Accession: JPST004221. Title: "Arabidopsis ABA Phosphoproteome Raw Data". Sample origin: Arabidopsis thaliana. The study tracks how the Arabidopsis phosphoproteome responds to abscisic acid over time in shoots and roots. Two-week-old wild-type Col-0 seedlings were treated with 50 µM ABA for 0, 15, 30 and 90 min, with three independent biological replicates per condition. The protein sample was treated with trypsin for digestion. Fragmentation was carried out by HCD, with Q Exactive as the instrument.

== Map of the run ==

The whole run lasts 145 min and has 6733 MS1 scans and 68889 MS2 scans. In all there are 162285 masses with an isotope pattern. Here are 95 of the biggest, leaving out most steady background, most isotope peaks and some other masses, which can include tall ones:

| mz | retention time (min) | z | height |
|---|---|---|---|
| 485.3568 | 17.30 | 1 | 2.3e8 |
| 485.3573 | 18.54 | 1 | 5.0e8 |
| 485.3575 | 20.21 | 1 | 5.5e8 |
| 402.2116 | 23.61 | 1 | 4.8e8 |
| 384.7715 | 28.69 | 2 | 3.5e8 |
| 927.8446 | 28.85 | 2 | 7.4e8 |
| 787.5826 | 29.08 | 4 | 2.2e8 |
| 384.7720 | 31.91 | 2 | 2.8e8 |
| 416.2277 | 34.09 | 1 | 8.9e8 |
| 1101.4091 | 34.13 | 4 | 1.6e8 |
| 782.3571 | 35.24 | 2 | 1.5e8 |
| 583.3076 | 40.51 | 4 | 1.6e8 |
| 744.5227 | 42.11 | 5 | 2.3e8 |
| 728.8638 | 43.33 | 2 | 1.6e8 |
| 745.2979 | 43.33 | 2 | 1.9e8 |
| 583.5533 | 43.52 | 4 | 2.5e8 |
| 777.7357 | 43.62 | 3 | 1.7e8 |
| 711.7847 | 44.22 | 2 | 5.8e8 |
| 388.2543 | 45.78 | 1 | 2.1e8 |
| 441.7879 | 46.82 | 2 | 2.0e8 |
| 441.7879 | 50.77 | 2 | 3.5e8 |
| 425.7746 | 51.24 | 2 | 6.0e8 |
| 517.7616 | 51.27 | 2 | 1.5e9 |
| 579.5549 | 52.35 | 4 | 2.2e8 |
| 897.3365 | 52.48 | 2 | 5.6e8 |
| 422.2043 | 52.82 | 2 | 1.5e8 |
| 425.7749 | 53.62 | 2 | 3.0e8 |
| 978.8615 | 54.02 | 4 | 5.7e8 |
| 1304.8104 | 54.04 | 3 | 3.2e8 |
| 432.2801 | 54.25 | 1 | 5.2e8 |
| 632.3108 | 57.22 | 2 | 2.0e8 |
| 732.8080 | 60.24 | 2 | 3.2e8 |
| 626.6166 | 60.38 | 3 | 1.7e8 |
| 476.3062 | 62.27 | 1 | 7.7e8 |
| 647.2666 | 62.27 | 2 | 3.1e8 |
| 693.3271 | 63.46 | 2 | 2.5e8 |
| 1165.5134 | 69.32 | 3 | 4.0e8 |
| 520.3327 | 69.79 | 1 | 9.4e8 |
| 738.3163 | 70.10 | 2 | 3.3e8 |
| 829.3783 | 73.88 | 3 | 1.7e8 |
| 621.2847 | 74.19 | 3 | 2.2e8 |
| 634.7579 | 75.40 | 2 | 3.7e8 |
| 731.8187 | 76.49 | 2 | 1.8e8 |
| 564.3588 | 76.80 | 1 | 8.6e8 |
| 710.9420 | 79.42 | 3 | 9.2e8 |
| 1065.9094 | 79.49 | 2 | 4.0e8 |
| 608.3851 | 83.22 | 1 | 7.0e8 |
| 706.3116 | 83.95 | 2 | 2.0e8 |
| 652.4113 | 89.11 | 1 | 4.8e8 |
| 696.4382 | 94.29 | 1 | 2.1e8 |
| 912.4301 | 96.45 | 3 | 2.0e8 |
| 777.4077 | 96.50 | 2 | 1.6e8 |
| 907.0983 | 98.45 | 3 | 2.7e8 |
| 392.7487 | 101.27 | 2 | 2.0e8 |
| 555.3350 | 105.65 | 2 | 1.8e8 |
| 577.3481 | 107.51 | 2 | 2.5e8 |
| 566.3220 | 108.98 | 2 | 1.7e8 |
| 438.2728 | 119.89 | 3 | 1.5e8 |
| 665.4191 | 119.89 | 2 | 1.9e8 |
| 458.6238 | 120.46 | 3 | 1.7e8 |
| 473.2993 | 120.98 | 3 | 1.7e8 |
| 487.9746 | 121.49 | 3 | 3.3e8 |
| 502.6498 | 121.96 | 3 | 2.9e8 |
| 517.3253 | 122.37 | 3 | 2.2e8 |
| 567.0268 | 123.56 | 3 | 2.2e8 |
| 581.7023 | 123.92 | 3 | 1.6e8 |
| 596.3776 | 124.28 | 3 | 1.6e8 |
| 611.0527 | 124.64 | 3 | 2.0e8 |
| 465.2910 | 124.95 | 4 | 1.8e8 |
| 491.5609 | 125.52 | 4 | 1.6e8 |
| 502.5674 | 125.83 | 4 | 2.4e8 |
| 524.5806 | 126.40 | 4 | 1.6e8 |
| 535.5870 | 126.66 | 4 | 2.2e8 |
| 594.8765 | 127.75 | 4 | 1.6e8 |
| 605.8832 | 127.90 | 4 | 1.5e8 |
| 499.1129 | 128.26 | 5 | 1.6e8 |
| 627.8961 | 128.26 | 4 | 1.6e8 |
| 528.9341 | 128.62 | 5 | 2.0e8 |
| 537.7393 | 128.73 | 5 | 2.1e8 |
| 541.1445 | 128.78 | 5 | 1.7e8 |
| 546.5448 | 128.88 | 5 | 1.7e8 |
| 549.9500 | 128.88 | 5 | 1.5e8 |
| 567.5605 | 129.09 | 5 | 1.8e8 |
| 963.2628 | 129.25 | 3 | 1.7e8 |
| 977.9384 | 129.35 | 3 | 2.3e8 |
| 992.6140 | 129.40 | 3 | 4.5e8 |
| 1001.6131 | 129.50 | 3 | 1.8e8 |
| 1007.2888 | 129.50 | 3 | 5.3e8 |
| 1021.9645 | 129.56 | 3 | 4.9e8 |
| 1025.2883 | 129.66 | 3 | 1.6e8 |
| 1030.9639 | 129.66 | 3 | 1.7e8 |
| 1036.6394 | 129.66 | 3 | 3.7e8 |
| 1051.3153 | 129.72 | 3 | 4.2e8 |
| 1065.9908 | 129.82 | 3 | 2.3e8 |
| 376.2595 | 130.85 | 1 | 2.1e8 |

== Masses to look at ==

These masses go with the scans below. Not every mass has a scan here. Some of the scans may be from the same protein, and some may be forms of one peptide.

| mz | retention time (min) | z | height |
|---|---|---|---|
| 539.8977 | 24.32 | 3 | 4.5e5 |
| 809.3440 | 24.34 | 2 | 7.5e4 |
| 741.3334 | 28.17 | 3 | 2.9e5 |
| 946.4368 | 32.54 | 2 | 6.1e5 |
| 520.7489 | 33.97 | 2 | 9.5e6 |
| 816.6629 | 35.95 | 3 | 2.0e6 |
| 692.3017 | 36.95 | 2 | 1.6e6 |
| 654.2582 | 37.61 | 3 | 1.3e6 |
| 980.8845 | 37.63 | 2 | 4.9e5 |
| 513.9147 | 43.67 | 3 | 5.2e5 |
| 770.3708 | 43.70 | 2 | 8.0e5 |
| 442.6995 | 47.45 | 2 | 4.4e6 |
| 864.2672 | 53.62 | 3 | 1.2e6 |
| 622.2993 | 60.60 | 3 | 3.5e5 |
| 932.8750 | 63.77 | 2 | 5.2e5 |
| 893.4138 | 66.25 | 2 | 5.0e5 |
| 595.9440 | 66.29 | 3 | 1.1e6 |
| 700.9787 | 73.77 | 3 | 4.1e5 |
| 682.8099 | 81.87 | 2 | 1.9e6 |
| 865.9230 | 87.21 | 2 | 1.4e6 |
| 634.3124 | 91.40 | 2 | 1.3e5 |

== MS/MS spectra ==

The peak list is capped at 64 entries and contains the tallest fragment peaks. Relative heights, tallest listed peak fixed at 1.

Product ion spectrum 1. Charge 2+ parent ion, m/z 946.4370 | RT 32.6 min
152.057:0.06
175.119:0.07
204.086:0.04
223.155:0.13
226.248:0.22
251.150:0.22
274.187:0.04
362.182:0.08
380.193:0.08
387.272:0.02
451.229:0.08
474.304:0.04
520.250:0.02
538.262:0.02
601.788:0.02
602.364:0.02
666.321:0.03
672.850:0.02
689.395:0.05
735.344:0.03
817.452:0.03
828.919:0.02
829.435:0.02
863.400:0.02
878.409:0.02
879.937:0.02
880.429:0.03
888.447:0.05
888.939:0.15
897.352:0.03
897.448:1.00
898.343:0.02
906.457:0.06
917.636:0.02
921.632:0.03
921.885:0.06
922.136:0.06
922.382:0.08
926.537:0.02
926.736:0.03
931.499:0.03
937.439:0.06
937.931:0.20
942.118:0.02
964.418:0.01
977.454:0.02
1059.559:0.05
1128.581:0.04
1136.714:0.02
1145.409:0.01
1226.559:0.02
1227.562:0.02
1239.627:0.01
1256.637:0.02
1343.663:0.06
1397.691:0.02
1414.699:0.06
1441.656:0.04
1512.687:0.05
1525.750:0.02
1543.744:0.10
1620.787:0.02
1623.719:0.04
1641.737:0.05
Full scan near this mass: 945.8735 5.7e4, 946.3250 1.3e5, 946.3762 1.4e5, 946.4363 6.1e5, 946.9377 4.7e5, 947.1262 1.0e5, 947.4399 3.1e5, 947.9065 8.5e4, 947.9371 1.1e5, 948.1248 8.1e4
ID: HLEASQS[Phospho]QNQSQSIVR, 99%
Protein: Protein STICHEL-like 3 (At4g18820, F4JRP0)
Fragment matches:
- y(1), 175.119
- y(2), 274.187
- y(3), 387.272
- y(4), 474.304
- y(5), 602.364
- y(6), 689.395
- y(7), 817.452
- y(8), 931.499
- y(9), 1059.559
- y(10), 1226.559
- y(12), 1441.656
- y(13), 1512.687
- y(14), 1641.737
- b(2), 251.150
- b(3), 380.193
- b(4), 451.229
- b(5), 538.262
- b(6), 666.321
- y(10)-H3PO4, 1128.581
- y(11)-H3PO4, 1256.637
- y(12)-H3PO4, 1343.663
- y(13)-H3PO4, 1414.699
- y(14)-H3PO4, 1543.744
- y(14)-H2O, 1623.719
- y(15)-H3PO4(2+), 828.919
- b(3)-H2O, 362.182
- b(5)-H2O, 520.250
- b(7)-H3PO4, 735.344
- b(8)-H3PO4, 863.400
- b(9)-H3PO4, 977.454
- a(2), 223.155
- prec-H3PO4(2+), 897.448
- prec-H2O(2+), 937.439
- prec-NH3(2+), 937.931
- y(10) M+1, 1227.562

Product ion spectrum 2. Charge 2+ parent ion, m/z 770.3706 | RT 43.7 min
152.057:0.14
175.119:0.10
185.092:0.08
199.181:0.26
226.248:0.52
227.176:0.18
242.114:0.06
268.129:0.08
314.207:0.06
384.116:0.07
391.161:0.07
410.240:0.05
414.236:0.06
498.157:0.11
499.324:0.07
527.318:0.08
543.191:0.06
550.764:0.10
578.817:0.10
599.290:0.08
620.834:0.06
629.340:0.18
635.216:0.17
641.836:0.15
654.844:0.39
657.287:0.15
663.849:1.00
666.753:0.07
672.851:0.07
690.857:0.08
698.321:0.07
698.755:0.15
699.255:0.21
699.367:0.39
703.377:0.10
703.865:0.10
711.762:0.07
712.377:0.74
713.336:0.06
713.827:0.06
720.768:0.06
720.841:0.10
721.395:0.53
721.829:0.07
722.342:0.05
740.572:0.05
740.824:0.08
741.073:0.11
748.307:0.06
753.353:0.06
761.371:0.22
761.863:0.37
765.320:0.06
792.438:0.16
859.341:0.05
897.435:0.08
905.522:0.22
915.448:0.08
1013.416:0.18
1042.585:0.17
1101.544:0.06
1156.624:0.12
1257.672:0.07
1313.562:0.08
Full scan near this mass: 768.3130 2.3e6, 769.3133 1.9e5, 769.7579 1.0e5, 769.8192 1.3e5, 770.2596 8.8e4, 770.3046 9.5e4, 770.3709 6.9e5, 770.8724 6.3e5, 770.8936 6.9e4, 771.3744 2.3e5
ID: LLSNVHQIHNTS[Phospho]P, 99%
Protein: hypothetical protein (AXX17_At4g27150, A0A178V0V2)
Fragment matches:
- y(3), 384.116
- y(4), 498.157
- y(5), 635.216
- y(6), 748.307
- y(8), 1013.416
- y(11), 1313.562
- y(11)(2+), 657.287
- y(12)(2+), 713.827
- b(2), 227.176
- b(3), 314.207
- b(5), 527.318
- b(7), 792.438
- b(8), 905.522
- b(9), 1042.585
- b(10), 1156.624
- b(10)(2+), 578.817
- b(11), 1257.672
- b(11)(2+), 629.340
- y(2)-H3PO4, 185.092
- y(7)-NH3, 859.341
- y(8)-H3PO4, 915.448
- b(4)-H2O, 410.240
- b(11)-NH3(2+), 620.834
- b(12)-H3PO4(2+), 663.849
- a(2), 199.181
- a(5), 499.324
- prec-H3PO4(2+), 721.395
- prec-H2O(2+), 761.371
- prec-NH3(2+), 761.863
- int(LSNV), 414.236

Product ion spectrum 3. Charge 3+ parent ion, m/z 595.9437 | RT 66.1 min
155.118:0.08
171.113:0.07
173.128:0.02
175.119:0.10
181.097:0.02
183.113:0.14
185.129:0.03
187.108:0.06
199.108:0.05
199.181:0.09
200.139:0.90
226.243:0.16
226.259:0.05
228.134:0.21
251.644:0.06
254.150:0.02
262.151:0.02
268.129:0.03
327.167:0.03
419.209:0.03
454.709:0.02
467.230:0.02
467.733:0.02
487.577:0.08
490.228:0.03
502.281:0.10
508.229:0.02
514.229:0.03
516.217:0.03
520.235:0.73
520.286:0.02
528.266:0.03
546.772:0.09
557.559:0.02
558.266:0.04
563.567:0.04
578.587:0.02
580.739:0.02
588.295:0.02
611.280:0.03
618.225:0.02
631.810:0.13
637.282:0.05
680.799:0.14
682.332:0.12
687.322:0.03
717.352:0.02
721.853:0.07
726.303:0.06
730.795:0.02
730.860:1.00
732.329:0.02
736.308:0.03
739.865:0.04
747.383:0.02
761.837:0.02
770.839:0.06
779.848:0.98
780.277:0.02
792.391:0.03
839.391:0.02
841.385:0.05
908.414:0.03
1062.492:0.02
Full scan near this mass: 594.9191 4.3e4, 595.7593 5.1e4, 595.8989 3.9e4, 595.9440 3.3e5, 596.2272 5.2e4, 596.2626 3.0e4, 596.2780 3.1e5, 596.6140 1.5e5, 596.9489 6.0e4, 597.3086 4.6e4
ID: NLPTSIEAGERS[Phospho]FER, 99%
Protein: E3 ubiquitin-protein ligase ATL9 (ATL9, O64763)
Fragment matches:
- y(1), 175.119
- y(4), 618.225
- y(8)(2+), 516.217
- y(9)(2+), 580.739
- y(10)(2+), 637.282
- y(11)(2+), 680.799
- y(13)(2+), 779.848
- y(13)(3+), 520.235
- b(2), 228.134
- y(8)-H3PO4(2+), 467.230
- y(9)-H3PO4, 1062.492
- y(10)-H3PO4(2+), 588.295
- y(11)-H3PO4(2+), 631.810
- y(12)-H3PO4(2+), 682.332
- y(13)-H3PO4(2+), 730.860
- y(13)-H2O(2+), 770.839
- a(2), 200.139
- int(PT-CO), 171.113
- int(PT-H2O), 181.097
- int(PT), 199.108
- int(PTSIE), 528.266
- y(8)-H3PO4(2+) M+1, 467.733

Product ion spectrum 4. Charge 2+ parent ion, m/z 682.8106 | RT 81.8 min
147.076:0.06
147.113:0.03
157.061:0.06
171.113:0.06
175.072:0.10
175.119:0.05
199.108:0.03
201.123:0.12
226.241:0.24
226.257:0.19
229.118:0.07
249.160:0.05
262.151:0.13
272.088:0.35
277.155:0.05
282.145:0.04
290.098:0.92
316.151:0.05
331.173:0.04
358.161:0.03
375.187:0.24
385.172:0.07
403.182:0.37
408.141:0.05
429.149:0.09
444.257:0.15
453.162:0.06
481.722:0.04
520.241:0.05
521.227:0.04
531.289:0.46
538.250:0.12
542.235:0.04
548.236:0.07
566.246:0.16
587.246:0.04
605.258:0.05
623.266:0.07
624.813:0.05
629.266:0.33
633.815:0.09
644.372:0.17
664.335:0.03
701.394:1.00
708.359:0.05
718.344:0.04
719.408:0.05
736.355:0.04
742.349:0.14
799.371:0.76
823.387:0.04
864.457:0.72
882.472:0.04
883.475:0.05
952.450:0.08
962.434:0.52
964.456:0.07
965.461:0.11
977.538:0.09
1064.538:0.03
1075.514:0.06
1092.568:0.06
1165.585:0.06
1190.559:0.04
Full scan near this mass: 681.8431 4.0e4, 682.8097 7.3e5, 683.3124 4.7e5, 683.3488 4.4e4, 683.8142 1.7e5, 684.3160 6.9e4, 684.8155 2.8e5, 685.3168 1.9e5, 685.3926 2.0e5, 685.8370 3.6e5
ID: SSDLYGLSLS[Phospho]SR, 95%
Protein: Serine/threonine-protein kinase BIK1 (BIK1, O48814)
Fragment matches:
- y(1), 175.119
- y(2), 262.151
- y(3), 429.149
- y(4), 542.235
- y(5), 629.266
- y(6), 742.349
- y(7), 799.371
- y(8), 962.434
- y(8)(2+), 481.722
- y(9), 1075.514
- b(2), 175.072
- b(3), 290.098
- b(4), 403.182
- b(5), 566.246
- b(6), 623.266
- b(7), 736.355
- b(8), 823.387
- y(3)-H3PO4, 331.173
- y(4)-H3PO4, 444.257
- y(5)-H3PO4, 531.289
- y(6)-H3PO4, 644.372
- y(7)-H3PO4, 701.394
- y(8)-H3PO4, 864.457
- y(9)-H3PO4, 977.538
- y(10)-H3PO4, 1092.568
- b(2)-H2O, 157.061
- b(3)-H2O, 272.088
- b(4)-H2O, 385.172
- b(5)-H2O, 548.236
- b(6)-H2O, 605.258
- b(7)-H2O, 718.344
- a(2), 147.076
- a(4), 375.187
- a(5), 538.250
- a(7), 708.359
- prec-H3PO4(2+), 633.815
- int(GL), 171.113
- int(LS), 201.123
- int(DL), 229.118
- int(LY-CO), 249.160
- int(LY), 277.155
- int(SDL), 316.151

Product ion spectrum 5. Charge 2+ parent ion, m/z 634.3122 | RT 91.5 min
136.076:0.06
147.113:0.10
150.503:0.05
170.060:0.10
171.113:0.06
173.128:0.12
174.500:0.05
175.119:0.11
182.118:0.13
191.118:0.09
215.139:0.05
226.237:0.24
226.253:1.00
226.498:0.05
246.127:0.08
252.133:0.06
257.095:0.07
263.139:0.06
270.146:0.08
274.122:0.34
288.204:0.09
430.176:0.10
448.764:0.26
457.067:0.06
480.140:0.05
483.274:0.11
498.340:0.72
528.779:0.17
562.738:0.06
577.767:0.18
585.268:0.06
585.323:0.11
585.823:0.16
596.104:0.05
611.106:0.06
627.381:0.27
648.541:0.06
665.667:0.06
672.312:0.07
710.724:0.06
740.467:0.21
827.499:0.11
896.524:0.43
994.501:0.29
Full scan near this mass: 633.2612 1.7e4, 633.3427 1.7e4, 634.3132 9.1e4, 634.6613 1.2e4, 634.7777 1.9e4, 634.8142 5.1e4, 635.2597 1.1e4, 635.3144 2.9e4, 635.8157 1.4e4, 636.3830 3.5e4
ID: LC[Carbamidomethyl]S[Phospho]SLEPILR, 95%
Protein: Calmodulin-binding protein 60 B (CBP60B, Q9FKL6) (or a close relative)
Fragment matches:
- y(1), 175.119
- y(2), 288.204
- y(4), 498.340
- y(5), 627.381
- y(6), 740.467
- y(7), 827.499
- y(8), 994.501
- y(9)(2+), 577.767
- b(2), 274.122
- y(8)-H3PO4, 896.524
- y(8)-H3PO4(2+), 448.764
- y(9)-H3PO4(2+), 528.779
- b(4)-H3PO4, 430.176
- a(2), 246.127
- prec-H3PO4(2+), 585.323
- prec-H3PO4(2+) M+1, 585.823

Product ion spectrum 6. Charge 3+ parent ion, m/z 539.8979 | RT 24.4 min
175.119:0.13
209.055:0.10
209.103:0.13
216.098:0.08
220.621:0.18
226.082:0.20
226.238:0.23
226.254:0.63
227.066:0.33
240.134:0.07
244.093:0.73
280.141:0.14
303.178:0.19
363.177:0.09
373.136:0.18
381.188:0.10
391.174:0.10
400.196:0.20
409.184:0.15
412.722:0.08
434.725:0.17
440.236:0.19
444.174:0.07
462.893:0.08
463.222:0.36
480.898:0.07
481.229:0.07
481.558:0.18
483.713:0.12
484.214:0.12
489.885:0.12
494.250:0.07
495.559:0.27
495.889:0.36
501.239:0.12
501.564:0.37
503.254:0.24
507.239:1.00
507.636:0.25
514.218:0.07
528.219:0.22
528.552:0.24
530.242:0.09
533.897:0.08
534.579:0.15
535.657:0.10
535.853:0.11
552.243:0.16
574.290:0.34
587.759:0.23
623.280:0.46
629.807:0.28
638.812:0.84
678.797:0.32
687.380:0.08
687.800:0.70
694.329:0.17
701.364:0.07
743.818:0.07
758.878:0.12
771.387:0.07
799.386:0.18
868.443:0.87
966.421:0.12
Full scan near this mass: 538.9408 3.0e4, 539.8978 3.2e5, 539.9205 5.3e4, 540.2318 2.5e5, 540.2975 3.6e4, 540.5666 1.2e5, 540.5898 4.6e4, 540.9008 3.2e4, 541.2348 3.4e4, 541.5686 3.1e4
ID: DQEAAHPS[Phospho]YVHGAR, 99%
Protein: Ammonium transporter 2 (AMT2, Q9M6N7)
Fragment matches:
- y(1), 175.119
- y(3), 303.178
- y(4), 440.236
- y(4)(2+), 220.621
- y(8), 966.421
- y(8)(2+), 483.713
- y(9)(2+), 552.243
- y(10)(2+), 587.759
- y(11)(2+), 623.280
- y(12)(2+), 687.800
- b(2), 244.093
- b(3), 373.136
- b(4), 444.174
- y(7)-H3PO4, 771.387
- y(8)-H3PO4, 868.443
- y(8)-H3PO4(2+), 434.725
- y(9)-H3PO4(2+), 503.254
- y(11)-H3PO4(2+), 574.290
- y(12)-H3PO4(2+), 638.812
- y(12)-H2O(2+), 678.797
- b(2)-H2O, 226.082
- b(2)-NH3, 227.066
- a(2), 216.098
- prec-H3PO4(3+), 507.239
- prec-H2O(3+), 533.897
- int(AH), 209.103
- int(AAH), 280.141
- int(YVH), 400.196
- int(EAAH), 409.184
- y(8)(2+) M+1, 484.214

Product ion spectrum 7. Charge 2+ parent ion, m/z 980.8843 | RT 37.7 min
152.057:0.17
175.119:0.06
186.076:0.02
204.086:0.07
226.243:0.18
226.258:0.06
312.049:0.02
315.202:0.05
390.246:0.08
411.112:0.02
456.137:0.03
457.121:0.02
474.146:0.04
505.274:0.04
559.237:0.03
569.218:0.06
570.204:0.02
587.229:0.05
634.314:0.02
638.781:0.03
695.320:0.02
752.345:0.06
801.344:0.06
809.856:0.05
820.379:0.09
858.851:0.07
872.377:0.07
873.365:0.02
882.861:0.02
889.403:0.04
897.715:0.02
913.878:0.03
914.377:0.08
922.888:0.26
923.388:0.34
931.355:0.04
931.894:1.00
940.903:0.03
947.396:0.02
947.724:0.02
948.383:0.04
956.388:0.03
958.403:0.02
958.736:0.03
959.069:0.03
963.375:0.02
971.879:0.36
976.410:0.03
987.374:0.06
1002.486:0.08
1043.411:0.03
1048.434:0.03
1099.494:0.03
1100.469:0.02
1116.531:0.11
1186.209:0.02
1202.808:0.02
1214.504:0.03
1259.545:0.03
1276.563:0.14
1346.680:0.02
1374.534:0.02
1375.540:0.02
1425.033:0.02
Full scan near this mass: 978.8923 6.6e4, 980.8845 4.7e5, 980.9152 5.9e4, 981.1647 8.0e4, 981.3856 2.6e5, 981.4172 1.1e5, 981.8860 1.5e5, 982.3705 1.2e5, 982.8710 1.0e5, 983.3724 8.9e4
ID: EDDNLC[Carbamidomethyl]NLS[Phospho]GEEDSKR, 99%
Protein: Uncharacterized protein At1g51745 (At1g51745, P59278)
Fragment matches:
- y(1), 175.119
- y(3), 390.246
- y(4), 505.274
- y(5), 634.314
- y(7), 820.379
- y(8), 987.374
- y(9), 1100.469
- y(10), 1214.504
- y(11), 1374.534
- y(13)(2+), 801.344
- y(14)(2+), 858.851
- b(4), 474.146
- b(5), 587.229
- y(8)-H3PO4, 889.403
- y(9)-H3PO4, 1002.486
- y(10)-H3PO4, 1116.531
- y(11)-H3PO4, 1276.563
- y(11)-H3PO4(2+), 638.781
- y(12)-H3PO4(2+), 695.320
- y(13)-H3PO4(2+), 752.345
- y(14)-H3PO4(2+), 809.856
- b(4)-H2O, 456.137
- b(4)-NH3, 457.121
- b(5)-H2O, 569.218
- b(5)-NH3, 570.204
- b(8)-H2O, 956.388
- b(9)-H3PO4, 1043.411
- a(5), 559.237
- prec-H3PO4(2+), 931.894
- prec-H2O(2+), 971.879
- y(11) M+1, 1375.540

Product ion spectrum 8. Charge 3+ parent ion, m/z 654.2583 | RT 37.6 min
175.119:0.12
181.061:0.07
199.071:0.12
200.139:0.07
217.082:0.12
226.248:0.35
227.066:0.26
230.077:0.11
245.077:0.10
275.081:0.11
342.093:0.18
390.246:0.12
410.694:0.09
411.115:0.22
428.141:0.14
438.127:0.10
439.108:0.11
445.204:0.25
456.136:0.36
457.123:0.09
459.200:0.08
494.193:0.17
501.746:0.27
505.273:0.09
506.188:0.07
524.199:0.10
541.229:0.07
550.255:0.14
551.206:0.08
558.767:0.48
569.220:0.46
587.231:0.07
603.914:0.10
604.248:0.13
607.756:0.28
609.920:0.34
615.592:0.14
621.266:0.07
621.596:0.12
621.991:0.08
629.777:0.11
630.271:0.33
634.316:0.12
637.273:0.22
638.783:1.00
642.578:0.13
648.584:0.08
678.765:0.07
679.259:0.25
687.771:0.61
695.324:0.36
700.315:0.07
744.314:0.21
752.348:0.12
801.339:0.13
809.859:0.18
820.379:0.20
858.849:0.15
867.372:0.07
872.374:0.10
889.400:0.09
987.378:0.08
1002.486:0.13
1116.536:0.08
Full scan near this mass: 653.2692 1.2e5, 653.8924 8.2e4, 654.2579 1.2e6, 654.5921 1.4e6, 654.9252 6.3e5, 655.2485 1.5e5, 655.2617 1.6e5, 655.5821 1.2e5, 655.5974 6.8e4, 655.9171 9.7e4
The same neutral mass as scan 7, in a different charge state and at about the same time. Shared peaks include scan 7's y(1), y(3), y(4), y(5), y(7), y(8), y(13)(2+) and y(14)(2+).
ID: EDDNLC[Carbamidomethyl]NLS[Phospho]GEEDSKR, 99%
Protein: Uncharacterized protein At1g51745 (At1g51745, P59278)
Fragment matches:
- y(1), 175.119
- y(3), 390.246
- y(4), 505.273
- y(5), 634.316
- y(7), 820.379
- y(7)(2+), 410.694
- y(8), 987.378
- y(8)(2+), 494.193
- y(10)(2+), 607.756
- y(11)(2+), 687.771
- y(12)(2+), 744.314
- y(13)(2+), 801.339
- y(14)(2+), 858.849
- b(2), 245.077
- b(5), 587.231
- y(8)-H3PO4, 889.400
- y(8)-H3PO4(2+), 445.204
- y(9)-H3PO4, 1002.486
- y(9)-H3PO4(2+), 501.746
- y(10)-H3PO4, 1116.536
- y(10)-H3PO4(2+), 558.767
- y(11)-H3PO4(2+), 638.783
- y(11)-H2O(2+), 678.765
- y(11)-NH3(2+), 679.259
- y(12)-H3PO4(2+), 695.324
- y(13)-H3PO4(2+), 752.348
- y(14)-H3PO4(2+), 809.859
- y(15)-H3PO4(2+), 867.372
- b(2)-H2O, 227.066
- b(3)-H2O, 342.093
- b(4)-H2O, 456.136
- b(4)-NH3, 457.123
- b(5)-H2O, 569.220
- a(2), 217.082
- prec-H3PO4(3+), 621.596
- prec-NH3(3+), 648.584
- int(DN), 230.077
- int(C[Carbamidomethyl]N), 275.081

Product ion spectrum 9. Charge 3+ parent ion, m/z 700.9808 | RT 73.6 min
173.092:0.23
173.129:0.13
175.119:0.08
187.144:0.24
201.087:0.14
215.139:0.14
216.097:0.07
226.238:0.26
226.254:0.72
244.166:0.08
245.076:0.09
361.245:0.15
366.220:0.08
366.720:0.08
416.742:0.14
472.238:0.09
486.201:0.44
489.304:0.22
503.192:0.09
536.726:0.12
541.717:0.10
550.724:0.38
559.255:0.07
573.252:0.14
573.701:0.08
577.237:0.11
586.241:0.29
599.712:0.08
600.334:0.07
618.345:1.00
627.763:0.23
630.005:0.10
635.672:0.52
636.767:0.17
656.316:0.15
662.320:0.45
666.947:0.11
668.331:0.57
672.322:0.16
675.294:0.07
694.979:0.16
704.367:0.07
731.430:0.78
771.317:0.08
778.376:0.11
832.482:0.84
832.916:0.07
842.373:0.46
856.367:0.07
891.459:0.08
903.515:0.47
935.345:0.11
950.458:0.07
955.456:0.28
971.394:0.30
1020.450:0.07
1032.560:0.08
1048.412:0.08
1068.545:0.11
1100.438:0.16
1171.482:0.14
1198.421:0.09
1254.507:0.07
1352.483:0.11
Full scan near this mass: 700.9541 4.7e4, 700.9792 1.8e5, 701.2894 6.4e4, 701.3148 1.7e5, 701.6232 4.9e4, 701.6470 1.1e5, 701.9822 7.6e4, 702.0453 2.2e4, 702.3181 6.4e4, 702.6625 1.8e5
ID: AEKDEVS[Phospho]DDEATIEQTLK, 99%
Protein: Mechanosensitive ion channel protein 3, chloroplastic (MSL3, Q8L7W1)
Fragment matches:
- y(3), 361.245
- y(4), 489.304
- y(5), 618.345
- y(6), 731.430
- y(6)(2+), 366.220
- y(7), 832.482
- y(7)(2+), 416.742
- y(8), 903.515
- y(9), 1032.560
- b(2), 201.087
- b(5), 573.252
- b(6), 672.322
- b(10), 1198.421
- b(10)(2+), 599.712
- y(5)-H2O, 600.334
- b(8)-H3PO4, 856.367
- b(9)-H3PO4, 971.394
- b(9)-H3PO4(2+), 486.201
- b(10)-H3PO4, 1100.438
- b(10)-H3PO4(2+), 550.724
- b(11)-H3PO4, 1171.482
- b(11)-H3PO4(2+), 586.241
- b(12)-H2O, 1352.483
- b(12)-H3PO4(2+), 636.767
- a(2), 173.092
- prec-H2O(3+), 694.979
- int(TI-CO), 187.144
- int(TI), 215.139
- int(DE), 245.076
- int(KDEV), 472.238

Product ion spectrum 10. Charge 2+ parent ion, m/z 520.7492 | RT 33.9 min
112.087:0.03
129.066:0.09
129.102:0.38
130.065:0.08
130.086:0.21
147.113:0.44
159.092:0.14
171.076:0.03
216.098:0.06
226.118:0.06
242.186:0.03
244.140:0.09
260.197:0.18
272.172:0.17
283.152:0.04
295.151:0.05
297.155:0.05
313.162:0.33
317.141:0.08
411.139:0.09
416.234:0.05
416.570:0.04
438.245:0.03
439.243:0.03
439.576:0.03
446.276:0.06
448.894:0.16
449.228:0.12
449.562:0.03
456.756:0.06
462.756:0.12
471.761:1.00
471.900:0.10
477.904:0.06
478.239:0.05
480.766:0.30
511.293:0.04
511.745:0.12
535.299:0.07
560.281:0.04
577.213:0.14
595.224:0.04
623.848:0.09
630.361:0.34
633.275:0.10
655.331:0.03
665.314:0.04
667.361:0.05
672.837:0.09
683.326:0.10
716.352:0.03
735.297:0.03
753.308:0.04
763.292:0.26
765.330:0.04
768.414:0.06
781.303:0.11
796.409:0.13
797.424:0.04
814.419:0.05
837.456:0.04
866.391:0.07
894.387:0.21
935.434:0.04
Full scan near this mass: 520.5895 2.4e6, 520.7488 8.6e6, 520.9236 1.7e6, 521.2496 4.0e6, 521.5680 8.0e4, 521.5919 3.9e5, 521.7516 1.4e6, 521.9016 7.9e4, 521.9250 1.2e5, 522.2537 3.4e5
ID: RSS[Phospho]PSWLK, 98%
Protein: Small ribosomal subunit protein uS15z (RPS13A, P59223) (or a close relative)
Fragment matches:
- y(1), 147.113
- y(2), 260.197
- y(3), 446.276
- y(5), 630.361
- b(2), 244.140
- b(3), 411.139
- b(5), 595.224
- b(6), 781.303
- b(7), 894.387
- y(1)-H2O, 129.102
- y(1)-NH3, 130.086
- y(2)-H2O, 242.186
- b(3)-H3PO4, 313.162
- b(5)-H2O, 577.213
- b(6)-H3PO4, 683.326
- b(6)-H2O, 763.292
- b(7)-H3PO4, 796.409
- a(6), 753.308
- a(7), 866.391
- prec-H3PO4(2+), 471.761
- prec-H2O(2+), 511.745
- immonium R-NH3, 112.087
- immonium W, 159.092

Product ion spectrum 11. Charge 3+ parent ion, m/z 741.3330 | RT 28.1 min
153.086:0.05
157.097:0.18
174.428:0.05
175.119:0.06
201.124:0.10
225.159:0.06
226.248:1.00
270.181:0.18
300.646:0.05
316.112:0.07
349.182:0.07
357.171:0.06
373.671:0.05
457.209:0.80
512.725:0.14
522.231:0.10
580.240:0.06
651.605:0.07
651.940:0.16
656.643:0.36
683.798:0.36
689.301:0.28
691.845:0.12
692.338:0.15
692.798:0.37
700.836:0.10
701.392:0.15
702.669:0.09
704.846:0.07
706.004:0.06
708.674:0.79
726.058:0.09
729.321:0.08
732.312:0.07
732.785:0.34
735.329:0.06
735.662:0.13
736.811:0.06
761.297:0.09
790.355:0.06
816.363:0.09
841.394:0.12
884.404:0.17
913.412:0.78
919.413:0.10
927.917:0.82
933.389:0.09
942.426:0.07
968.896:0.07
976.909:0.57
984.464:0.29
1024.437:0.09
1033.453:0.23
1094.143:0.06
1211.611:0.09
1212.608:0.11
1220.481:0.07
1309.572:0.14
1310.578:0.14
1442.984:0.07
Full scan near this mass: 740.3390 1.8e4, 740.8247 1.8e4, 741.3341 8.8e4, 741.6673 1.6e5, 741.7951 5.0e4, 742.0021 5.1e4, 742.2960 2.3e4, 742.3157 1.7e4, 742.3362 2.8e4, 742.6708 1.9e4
ID: GVISSTRPGS[Phospho]SAEPSENHSSR, 50%; alternatively GVISSTRPGSS[Phospho]AEPSENHSSR, 45%
Protein: Casein kinase 1-like protein 11 (CKL11, Q39050)
Fragment matches, assuming the first:
- y(1), 175.119
- y(3), 349.182
- y(5)(2+), 300.646
- y(6), 729.321
- y(7), 816.363
- y(8), 913.412
- y(8)(2+), 457.209
- y(14)(2+), 761.297
- y(17)(2+), 933.389
- y(18)(2+), 976.909
- y(18)(3+), 651.605
- y(19)(2+), 1033.453
- y(19)(3+), 689.301
- b(2), 157.097
- b(3), 270.181
- b(7), 701.392
- b(13), 1309.572
- b(20)(2+), 1024.437
- y(9)-H2O(2+), 512.725
- y(15)-H3PO4(2+), 790.355
- y(17)-H3PO4(2+), 884.404
- y(18)-H3PO4(2+), 927.917
- y(19)-H3PO4(2+), 984.464
- b(13)-H3PO4, 1211.611
- prec-H3PO4(3+), 708.674
- prec-H2O(3+), 735.329
- prec-NH3(3+), 735.662
- int(IS), 201.124
- b(13)-H3PO4 M+1, 1212.608
- b(13) M+1, 1310.578

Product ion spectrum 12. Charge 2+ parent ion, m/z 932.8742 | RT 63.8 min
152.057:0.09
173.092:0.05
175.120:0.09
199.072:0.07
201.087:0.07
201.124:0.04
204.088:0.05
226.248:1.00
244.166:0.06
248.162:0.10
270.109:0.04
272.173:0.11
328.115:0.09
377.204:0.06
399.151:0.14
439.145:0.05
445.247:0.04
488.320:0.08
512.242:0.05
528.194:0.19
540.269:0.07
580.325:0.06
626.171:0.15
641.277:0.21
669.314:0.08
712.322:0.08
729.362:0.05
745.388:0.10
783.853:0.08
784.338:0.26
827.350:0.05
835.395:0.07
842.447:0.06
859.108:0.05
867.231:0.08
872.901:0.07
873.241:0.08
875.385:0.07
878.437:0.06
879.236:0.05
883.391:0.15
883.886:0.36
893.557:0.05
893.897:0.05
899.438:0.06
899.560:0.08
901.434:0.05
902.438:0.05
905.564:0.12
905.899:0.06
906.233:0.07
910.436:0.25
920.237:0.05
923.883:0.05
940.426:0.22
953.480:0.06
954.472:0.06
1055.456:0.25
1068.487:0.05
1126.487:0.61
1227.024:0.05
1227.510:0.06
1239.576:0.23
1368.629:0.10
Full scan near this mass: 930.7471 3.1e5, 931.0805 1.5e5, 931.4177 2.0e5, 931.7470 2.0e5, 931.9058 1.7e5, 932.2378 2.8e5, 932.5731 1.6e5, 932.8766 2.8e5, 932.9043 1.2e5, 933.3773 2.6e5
ID: AES[Phospho]EEIADGVDEYETK, 99%
Protein: RBR-type E3 ubiquitin transferase (C24_LOCUS3191, A0A5S9WKT1)
Fragment matches:
- y(2), 248.162
- y(3), 377.204
- y(4), 540.269
- y(5), 669.314
- y(6), 784.338
- y(8), 940.426
- y(9), 1055.456
- y(10), 1126.487
- y(11), 1239.576
- y(12), 1368.629
- b(2), 201.087
- b(5), 626.171
- y(14)-H3PO4(2+), 783.853
- b(3)-H3PO4, 270.109
- b(4)-H3PO4, 399.151
- b(5)-H3PO4, 528.194
- b(6)-H3PO4, 641.277
- b(7)-H3PO4, 712.322
- b(8)-H3PO4, 827.350
- b(12)-H3PO4, 1227.510
- a(2), 173.092
- prec-H3PO4(2+), 883.886

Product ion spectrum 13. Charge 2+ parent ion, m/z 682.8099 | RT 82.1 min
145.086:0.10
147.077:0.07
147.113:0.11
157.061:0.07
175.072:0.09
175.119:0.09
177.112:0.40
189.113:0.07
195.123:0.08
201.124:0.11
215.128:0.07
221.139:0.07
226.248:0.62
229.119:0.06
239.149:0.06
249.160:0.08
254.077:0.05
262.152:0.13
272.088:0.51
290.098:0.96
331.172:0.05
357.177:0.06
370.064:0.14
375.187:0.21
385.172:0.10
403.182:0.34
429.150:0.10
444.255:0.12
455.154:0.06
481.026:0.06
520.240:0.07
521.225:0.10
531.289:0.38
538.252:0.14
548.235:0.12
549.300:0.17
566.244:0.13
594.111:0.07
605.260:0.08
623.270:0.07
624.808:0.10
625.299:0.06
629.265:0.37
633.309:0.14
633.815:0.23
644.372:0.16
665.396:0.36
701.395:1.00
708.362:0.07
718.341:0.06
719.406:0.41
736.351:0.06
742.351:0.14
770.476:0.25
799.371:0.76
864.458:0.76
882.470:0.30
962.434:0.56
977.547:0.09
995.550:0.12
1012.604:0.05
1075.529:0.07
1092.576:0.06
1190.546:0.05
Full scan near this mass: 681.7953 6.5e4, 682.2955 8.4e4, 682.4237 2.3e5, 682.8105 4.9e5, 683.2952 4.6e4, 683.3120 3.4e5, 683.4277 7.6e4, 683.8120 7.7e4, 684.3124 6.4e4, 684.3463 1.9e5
The same precursor as scan 4 and at about the same time. Shared peaks include scan 4's b(7), y(1), y(2), y(3), y(5), y(6), y(7) and y(8).
ID: SSDLYGLSLS[Phospho]SR, 90%; alternatively SSDLYGLSLSS[Phospho]R, 5%
Protein: Serine/threonine-protein kinase BIK1 (BIK1, O48814)
Fragment matches, assuming the first:
- y(1), 175.119
- y(2), 262.152
- y(3), 429.150
- y(5), 629.265
- y(6), 742.351
- y(7), 799.371
- y(8), 962.434
- y(10), 1190.546
- b(2), 175.072
- b(3), 290.098
- b(4), 403.182
- b(5), 566.244
- b(6), 623.270
- b(7), 736.351
- y(3)-H3PO4, 331.172
- y(4)-H3PO4, 444.255
- y(5)-H3PO4, 531.289
- y(6)-H3PO4, 644.372
- y(7)-H3PO4, 701.395
- y(8)-H3PO4, 864.458
- y(9)-H3PO4, 977.547
- y(10)-H3PO4, 1092.576
- b(2)-H2O, 157.061
- b(3)-H2O, 272.088
- b(4)-H2O, 385.172
- b(5)-H2O, 548.235
- b(6)-H2O, 605.260
- b(7)-H2O, 718.341
- a(2), 147.077
- a(4), 375.187
- a(5), 538.252
- a(7), 708.362
- prec-H3PO4(2+), 633.815
- int(LS), 201.124
- int(DL), 229.119
- int(SLS[Phospho]S), 455.154

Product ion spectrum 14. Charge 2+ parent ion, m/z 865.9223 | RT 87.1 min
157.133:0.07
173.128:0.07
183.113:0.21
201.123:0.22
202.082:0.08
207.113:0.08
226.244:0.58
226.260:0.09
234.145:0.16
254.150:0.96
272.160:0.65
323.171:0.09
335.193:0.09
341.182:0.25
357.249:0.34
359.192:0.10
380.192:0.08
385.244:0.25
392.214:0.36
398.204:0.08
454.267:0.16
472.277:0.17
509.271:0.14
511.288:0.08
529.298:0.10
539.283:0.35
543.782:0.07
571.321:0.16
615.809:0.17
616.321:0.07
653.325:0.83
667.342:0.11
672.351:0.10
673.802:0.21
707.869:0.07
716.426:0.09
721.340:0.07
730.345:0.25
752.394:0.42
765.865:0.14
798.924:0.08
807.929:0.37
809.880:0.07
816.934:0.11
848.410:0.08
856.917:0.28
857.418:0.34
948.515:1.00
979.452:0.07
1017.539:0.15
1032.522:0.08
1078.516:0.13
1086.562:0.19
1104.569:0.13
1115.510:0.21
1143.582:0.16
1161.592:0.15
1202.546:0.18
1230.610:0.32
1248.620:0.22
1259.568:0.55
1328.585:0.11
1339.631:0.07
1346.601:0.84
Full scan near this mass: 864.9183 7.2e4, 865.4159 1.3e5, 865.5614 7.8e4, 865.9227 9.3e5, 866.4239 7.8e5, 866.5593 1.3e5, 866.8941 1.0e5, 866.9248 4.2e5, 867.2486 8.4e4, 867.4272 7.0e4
ID: LSALSGSS[Phospho]PVVNFGTSK, 99%
Protein: Protein STICHEL-like 3 (At4g18820, F4JRP0)
Fragment matches:
- y(2), 234.145
- y(3), 335.193
- y(4), 392.214
- y(5), 539.283
- y(6), 653.325
- y(7), 752.394
- y(9), 948.515
- y(10), 1115.510
- y(11), 1202.546
- y(12), 1259.568
- y(13), 1346.601
- y(13)(2+), 673.802
- y(14)(2+), 730.345
- y(15)(2+), 765.865
- b(2), 201.123
- b(3), 272.160
- b(4), 385.244
- b(5), 472.277
- b(6), 529.298
- b(10), 979.452
- b(11), 1078.516
- b(13), 1339.631
- y(10)-H3PO4, 1017.539
- y(10)-H3PO4(2+), 509.271
- y(11)-H3PO4, 1104.569
- y(12)-H3PO4, 1161.592
- y(13)-H3PO4, 1248.620
- y(13)-H2O, 1328.585
- y(14)-H2O(2+), 721.340
- b(2)-H2O, 183.113
- b(3)-H2O, 254.150
- b(5)-H2O, 454.267
- b(6)-H2O, 511.288
- a(2), 173.128
- a(4), 357.249
- prec-H3PO4(2+), 816.934
- prec-H2O(2+), 856.917
- int(SALS), 359.192
- prec-H2O(2+) M+1, 857.418

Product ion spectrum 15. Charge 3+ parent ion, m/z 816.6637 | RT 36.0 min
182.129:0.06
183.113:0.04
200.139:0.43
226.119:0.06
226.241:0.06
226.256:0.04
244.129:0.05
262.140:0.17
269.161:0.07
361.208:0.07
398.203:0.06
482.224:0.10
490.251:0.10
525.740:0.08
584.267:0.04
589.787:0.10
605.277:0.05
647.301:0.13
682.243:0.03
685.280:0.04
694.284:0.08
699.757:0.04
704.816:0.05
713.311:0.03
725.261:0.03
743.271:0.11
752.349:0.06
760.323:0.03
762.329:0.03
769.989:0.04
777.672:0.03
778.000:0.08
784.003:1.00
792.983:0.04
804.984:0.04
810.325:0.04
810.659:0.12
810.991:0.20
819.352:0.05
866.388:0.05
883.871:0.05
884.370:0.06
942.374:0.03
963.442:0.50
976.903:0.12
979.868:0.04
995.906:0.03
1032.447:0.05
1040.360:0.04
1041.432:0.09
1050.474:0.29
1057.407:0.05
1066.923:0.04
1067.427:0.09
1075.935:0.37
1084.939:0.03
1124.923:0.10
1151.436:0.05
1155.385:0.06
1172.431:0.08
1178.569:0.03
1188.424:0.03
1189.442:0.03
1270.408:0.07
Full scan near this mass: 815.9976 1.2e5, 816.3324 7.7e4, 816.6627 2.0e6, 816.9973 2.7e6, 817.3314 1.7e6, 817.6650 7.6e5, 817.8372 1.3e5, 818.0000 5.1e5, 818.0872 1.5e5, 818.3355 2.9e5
ID: AKS[Phospho]EGEENDDDKSPNFDEVDK, 99%
Protein: Uncharacterized CRM domain-containing protein At3g25440, chloroplastic (At3g25440, Q67XL4)
Fragment matches:
- y(2), 262.140
- y(3), 361.208
- y(4), 490.251
- y(5), 605.277
- y(6), 752.349
- y(7), 866.388
- y(8), 963.442
- y(8)(2+), 482.224
- y(9), 1050.474
- y(9)(2+), 525.740
- y(10), 1178.569
- y(10)(2+), 589.787
- y(11)(2+), 647.301
- y(12)(2+), 704.816
- y(13)(2+), 762.329
- y(14)(2+), 819.352
- y(15)(2+), 883.871
- y(17)(2+), 976.903
- y(18)(2+), 1041.432
- y(19)(2+), 1124.923
- y(20)(3+), 792.983
- b(2), 200.139
- b(6), 682.243
- b(9), 1040.360
- b(10), 1155.385
- b(11), 1270.408
- b(12)(2+), 699.757
- b(13)(2+), 743.271
- b(17)(2+), 979.868
- b(20)(2+), 1151.436
- y(2)-H2O, 244.129
- y(19)-H3PO4(2+), 1075.935
- b(2)-H2O, 182.129
- b(2)-NH3, 183.113
- b(3)-H3PO4, 269.161
- b(4)-H3PO4, 398.203
- b(6)-H3PO4, 584.267
- b(7)-H3PO4, 713.311
- b(9)-H3PO4, 942.374
- b(10)-H3PO4, 1057.407
- b(11)-H3PO4, 1172.431
- b(13)-H3PO4(2+), 694.284
- prec-H3PO4(3+), 784.003
- prec-H2O(3+), 810.659
- prec-NH3(3+), 810.991
- y(15)(2+) M+1, 884.370

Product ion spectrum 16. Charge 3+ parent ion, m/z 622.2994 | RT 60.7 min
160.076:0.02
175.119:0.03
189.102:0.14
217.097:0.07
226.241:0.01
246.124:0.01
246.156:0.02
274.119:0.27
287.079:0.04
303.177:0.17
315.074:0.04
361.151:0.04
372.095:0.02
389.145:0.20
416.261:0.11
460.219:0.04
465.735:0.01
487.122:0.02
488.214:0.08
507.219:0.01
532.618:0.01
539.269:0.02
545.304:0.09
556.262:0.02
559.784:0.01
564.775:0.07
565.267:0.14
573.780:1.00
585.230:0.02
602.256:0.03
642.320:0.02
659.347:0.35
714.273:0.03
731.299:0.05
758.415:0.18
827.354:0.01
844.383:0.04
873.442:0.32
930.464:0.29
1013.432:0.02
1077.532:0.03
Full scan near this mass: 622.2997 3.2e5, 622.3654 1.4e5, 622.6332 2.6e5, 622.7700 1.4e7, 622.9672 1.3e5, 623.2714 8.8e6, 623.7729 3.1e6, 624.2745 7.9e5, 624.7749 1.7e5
ID: GNS[Phospho]PGDSGLILSTDAKPR, 30%; alternatively GNSPGDSGLILS[Phospho]TDAKPR, 15%; alternatively GNSPGDSGLILST[Phospho]DAKPR, 5%
Protein: Myb-related protein 2 (MYR2, Q9SQQ9), if the peptide is right
Fragment matches, assuming the first:
- y(1), 175.119

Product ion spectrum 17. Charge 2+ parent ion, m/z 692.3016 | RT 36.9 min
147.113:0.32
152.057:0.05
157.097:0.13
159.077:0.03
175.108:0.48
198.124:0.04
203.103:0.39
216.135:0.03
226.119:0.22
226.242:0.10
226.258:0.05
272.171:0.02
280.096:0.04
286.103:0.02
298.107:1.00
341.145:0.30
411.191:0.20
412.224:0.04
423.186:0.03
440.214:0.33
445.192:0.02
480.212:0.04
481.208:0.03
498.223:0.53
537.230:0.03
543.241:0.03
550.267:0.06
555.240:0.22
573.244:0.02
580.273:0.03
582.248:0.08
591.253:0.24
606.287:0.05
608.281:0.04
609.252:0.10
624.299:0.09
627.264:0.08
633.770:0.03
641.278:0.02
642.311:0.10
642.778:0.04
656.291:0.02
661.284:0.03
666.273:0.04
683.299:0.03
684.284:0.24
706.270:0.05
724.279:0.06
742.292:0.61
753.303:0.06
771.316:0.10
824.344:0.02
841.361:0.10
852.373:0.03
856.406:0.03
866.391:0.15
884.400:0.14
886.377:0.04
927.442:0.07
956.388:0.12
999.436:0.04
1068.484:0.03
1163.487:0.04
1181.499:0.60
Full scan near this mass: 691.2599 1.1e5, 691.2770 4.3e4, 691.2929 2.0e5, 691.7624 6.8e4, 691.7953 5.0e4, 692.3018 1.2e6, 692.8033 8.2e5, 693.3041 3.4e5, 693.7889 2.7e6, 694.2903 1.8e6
ID: TTPQDVDESIC[Trioxidation]K, 90%
Protein: Small ribosomal subunit protein uS15z (RPS13A, P59223)
Fragment matches:
- y(1), 147.113
- y(2), 298.107
- y(3), 411.191
- y(4), 498.223
- y(5), 627.264
- y(6), 742.292
- y(7), 841.361
- y(8), 956.388
- y(10), 1181.499
- y(10)(2+), 591.253
- b(2), 203.103
- b(5), 543.241
- b(6), 642.311
- b(8), 886.377
- y(2)-H2O, 280.096
- y(4)-H2O, 480.212
- y(5)-H2O, 609.252
- y(6)-H2O, 724.279
- y(10)-H2O, 1163.487
- y(10)-H2O(2+), 582.248
- b(6)-H2O, 624.299
- b(10)-H2O, 1068.484
- a(2), 175.108
- prec-H2O(2+), 683.299
- int(PQ-CO), 198.124
- int(PQ), 226.119
- int(PQD), 341.145
- int(PQDV), 440.214
- int(DESI), 445.192
- int(PQDVD), 555.240
- int(PQDVDE), 684.284

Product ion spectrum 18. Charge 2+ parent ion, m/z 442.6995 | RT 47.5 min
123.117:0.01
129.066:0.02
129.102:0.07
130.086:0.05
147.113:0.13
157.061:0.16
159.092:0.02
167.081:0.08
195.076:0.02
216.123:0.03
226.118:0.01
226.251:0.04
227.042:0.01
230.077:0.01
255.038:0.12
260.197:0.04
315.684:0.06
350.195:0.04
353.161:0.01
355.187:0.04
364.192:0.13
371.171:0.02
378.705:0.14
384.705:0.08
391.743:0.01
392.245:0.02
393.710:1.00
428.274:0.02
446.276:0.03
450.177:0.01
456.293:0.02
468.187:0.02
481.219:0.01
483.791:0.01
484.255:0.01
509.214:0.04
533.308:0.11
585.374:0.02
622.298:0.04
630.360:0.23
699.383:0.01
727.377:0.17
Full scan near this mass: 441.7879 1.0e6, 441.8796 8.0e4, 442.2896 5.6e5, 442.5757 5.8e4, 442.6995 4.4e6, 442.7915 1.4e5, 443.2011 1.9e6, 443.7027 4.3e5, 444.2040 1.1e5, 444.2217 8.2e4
Relative to scan 10, this peptide measures about 156.10 Da lighter. Shared peaks include scan 10's y(1), y(2), y(3) and y(5). Shifted by that mass: scan 10's b(3) to 255.038 (b(2) here).
ID: SS[Phospho]PSWLK, 95%
Protein: Small ribosomal subunit protein uS15z (RPS13A, P59223) (or a close relative)
Fragment matches:
- y(1), 147.113
- y(2), 260.197
- y(3), 446.276
- y(4), 533.308
- y(5), 630.360
- y(5)(2+), 315.684
- b(2), 255.038
- y(1)-H2O, 129.102
- y(1)-NH3, 130.086
- y(6)-H3PO4, 699.383
- y(6)-H3PO4(2+), 350.195
- b(2)-H3PO4, 157.061
- a(2), 227.042
- prec-H3PO4(2+), 393.710
- int(PSW-H2O), 353.161
- int(PSW), 371.171
- int(PSWL), 484.255
- immonium W, 159.092

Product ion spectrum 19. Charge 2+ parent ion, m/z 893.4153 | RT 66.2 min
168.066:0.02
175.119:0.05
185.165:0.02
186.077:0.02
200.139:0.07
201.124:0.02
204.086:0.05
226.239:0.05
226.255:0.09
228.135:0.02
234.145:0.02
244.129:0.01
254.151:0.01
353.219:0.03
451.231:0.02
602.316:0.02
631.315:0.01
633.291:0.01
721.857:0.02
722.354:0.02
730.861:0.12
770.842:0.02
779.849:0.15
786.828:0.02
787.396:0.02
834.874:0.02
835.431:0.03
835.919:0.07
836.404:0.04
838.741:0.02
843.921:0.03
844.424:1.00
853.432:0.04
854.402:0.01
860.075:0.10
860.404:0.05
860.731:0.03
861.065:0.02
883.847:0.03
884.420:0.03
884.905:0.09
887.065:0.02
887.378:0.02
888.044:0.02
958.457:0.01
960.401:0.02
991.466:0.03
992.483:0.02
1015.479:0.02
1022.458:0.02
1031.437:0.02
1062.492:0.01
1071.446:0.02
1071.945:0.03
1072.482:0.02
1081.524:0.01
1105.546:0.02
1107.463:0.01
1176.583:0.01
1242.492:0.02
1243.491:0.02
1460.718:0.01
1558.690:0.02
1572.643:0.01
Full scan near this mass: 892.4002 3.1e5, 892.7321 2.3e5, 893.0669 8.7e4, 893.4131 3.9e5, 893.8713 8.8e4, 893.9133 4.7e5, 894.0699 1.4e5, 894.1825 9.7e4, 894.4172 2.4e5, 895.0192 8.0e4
Same neutral mass as scan 3, in a different charge state and at about the same time. Recurring here: scan 3's b(2), y(1) and y(13)(2+).
ID: NLPTSIEAGERS[Phospho]FER, 95%
Protein: E3 ubiquitin-protein ligase ATL9 (ATL9, O64763)
Fragment matches:
- y(1), 175.119
- y(3), 451.231
- y(7), 960.401
- y(8), 1031.437
- y(13), 1558.690
- y(13)(2+), 779.849
- y(14)(2+), 836.404
- b(2), 228.135
- y(9)-H3PO4, 1062.492
- y(13)-H3PO4, 1460.718
- y(13)-H3PO4(2+), 730.861
- y(13)-H2O(2+), 770.842
- y(14)-H3PO4(2+), 787.396
- a(2), 200.139
- prec-H3PO4(2+), 844.424
- prec-H2O(2+), 884.420
- prec-NH3(2+), 884.905
- int(SI), 201.124

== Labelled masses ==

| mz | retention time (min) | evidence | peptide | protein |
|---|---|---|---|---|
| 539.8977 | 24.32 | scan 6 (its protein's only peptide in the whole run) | DQEAAHPS[Phospho]YVHGAR | AMT2 (rests on one peptide) |
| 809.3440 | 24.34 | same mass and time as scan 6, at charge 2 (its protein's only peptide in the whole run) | DQEAAHPS[Phospho]YVHGAR | AMT2 (rests on one peptide) |
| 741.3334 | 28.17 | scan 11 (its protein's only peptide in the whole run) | GVISSTRPGS[Phospho]SAEPSENHSSR (site uncertain) | CKL11 (rests on one peptide) |
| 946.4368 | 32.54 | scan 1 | HLEASQS[Phospho]QNQSQSIVR | At4g18820 |
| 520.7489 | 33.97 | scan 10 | RSS[Phospho]PSWLK | RPS13A (or a close relative) |
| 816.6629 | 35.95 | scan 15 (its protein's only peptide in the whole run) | AKS[Phospho]EGEENDDDKSPNFDEVDK | At3g25440 (rests on one peptide) |
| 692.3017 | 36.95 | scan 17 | TTPQDVDESIC[Trioxidation]K | RPS13A |
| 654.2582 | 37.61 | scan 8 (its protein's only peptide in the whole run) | EDDNLC[Carbamidomethyl]NLS[Phospho]GEEDSKR | At1g51745 (rests on one peptide) |
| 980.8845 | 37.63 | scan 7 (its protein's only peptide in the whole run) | EDDNLC[Carbamidomethyl]NLS[Phospho]GEEDSKR | At1g51745 (rests on one peptide) |
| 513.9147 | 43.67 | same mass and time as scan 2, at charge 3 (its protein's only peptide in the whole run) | LLSNVHQIHNTS[Phospho]P | hypothetical protein (A0A178V0V2) (rests on one peptide) |
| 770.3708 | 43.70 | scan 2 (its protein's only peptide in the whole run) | LLSNVHQIHNTS[Phospho]P | hypothetical protein (A0A178V0V2) (rests on one peptide) |
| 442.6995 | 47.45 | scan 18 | SS[Phospho]PSWLK | RPS13A (or a close relative) |
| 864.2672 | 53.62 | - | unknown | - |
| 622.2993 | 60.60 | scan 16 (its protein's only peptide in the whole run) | GNS[Phospho]PGDSGLILSTDAKPR (only a guess) | MYR2, if the peptide is right (rests on one peptide) |
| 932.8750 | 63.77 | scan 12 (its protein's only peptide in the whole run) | AES[Phospho]EEIADGVDEYETK | RBR-type E3 ubiquitin transferase (A0A5S9WKT1) (rests on one peptide) |
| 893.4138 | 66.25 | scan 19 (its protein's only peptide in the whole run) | NLPTSIEAGERS[Phospho]FER | ATL9 (rests on one peptide) |
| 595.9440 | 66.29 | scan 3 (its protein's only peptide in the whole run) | NLPTSIEAGERS[Phospho]FER | ATL9 (rests on one peptide) |
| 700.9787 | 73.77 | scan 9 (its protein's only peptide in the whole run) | AEKDEVS[Phospho]DDEATIEQTLK | MSL3 (rests on one peptide) |
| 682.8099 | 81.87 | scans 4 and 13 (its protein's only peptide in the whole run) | SSDLYGLSLS[Phospho]SR | BIK1 (rests on one peptide) |
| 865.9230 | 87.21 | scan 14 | LSALSGSS[Phospho]PVVNFGTSK | At4g18820 |
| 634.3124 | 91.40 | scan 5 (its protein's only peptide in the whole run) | LC[Carbamidomethyl]S[Phospho]SLEPILR | CBP60B (or a close relative) (rests on one peptide) |

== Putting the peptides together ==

- Scans 1 and 14: 2 peptides of Protein STICHEL-like 3 (At4g18820, F4JRP0). These scans cover residues 118-134 and 990-1005 of its 1097 residues.
- Scans 10, 17 and 18: 3 peptides of Small ribosomal subunit protein uS15z (RPS13A, P59223). These scans cover residues 20-39 of its 151 residues. 2 of the peptides could also come from a close relative.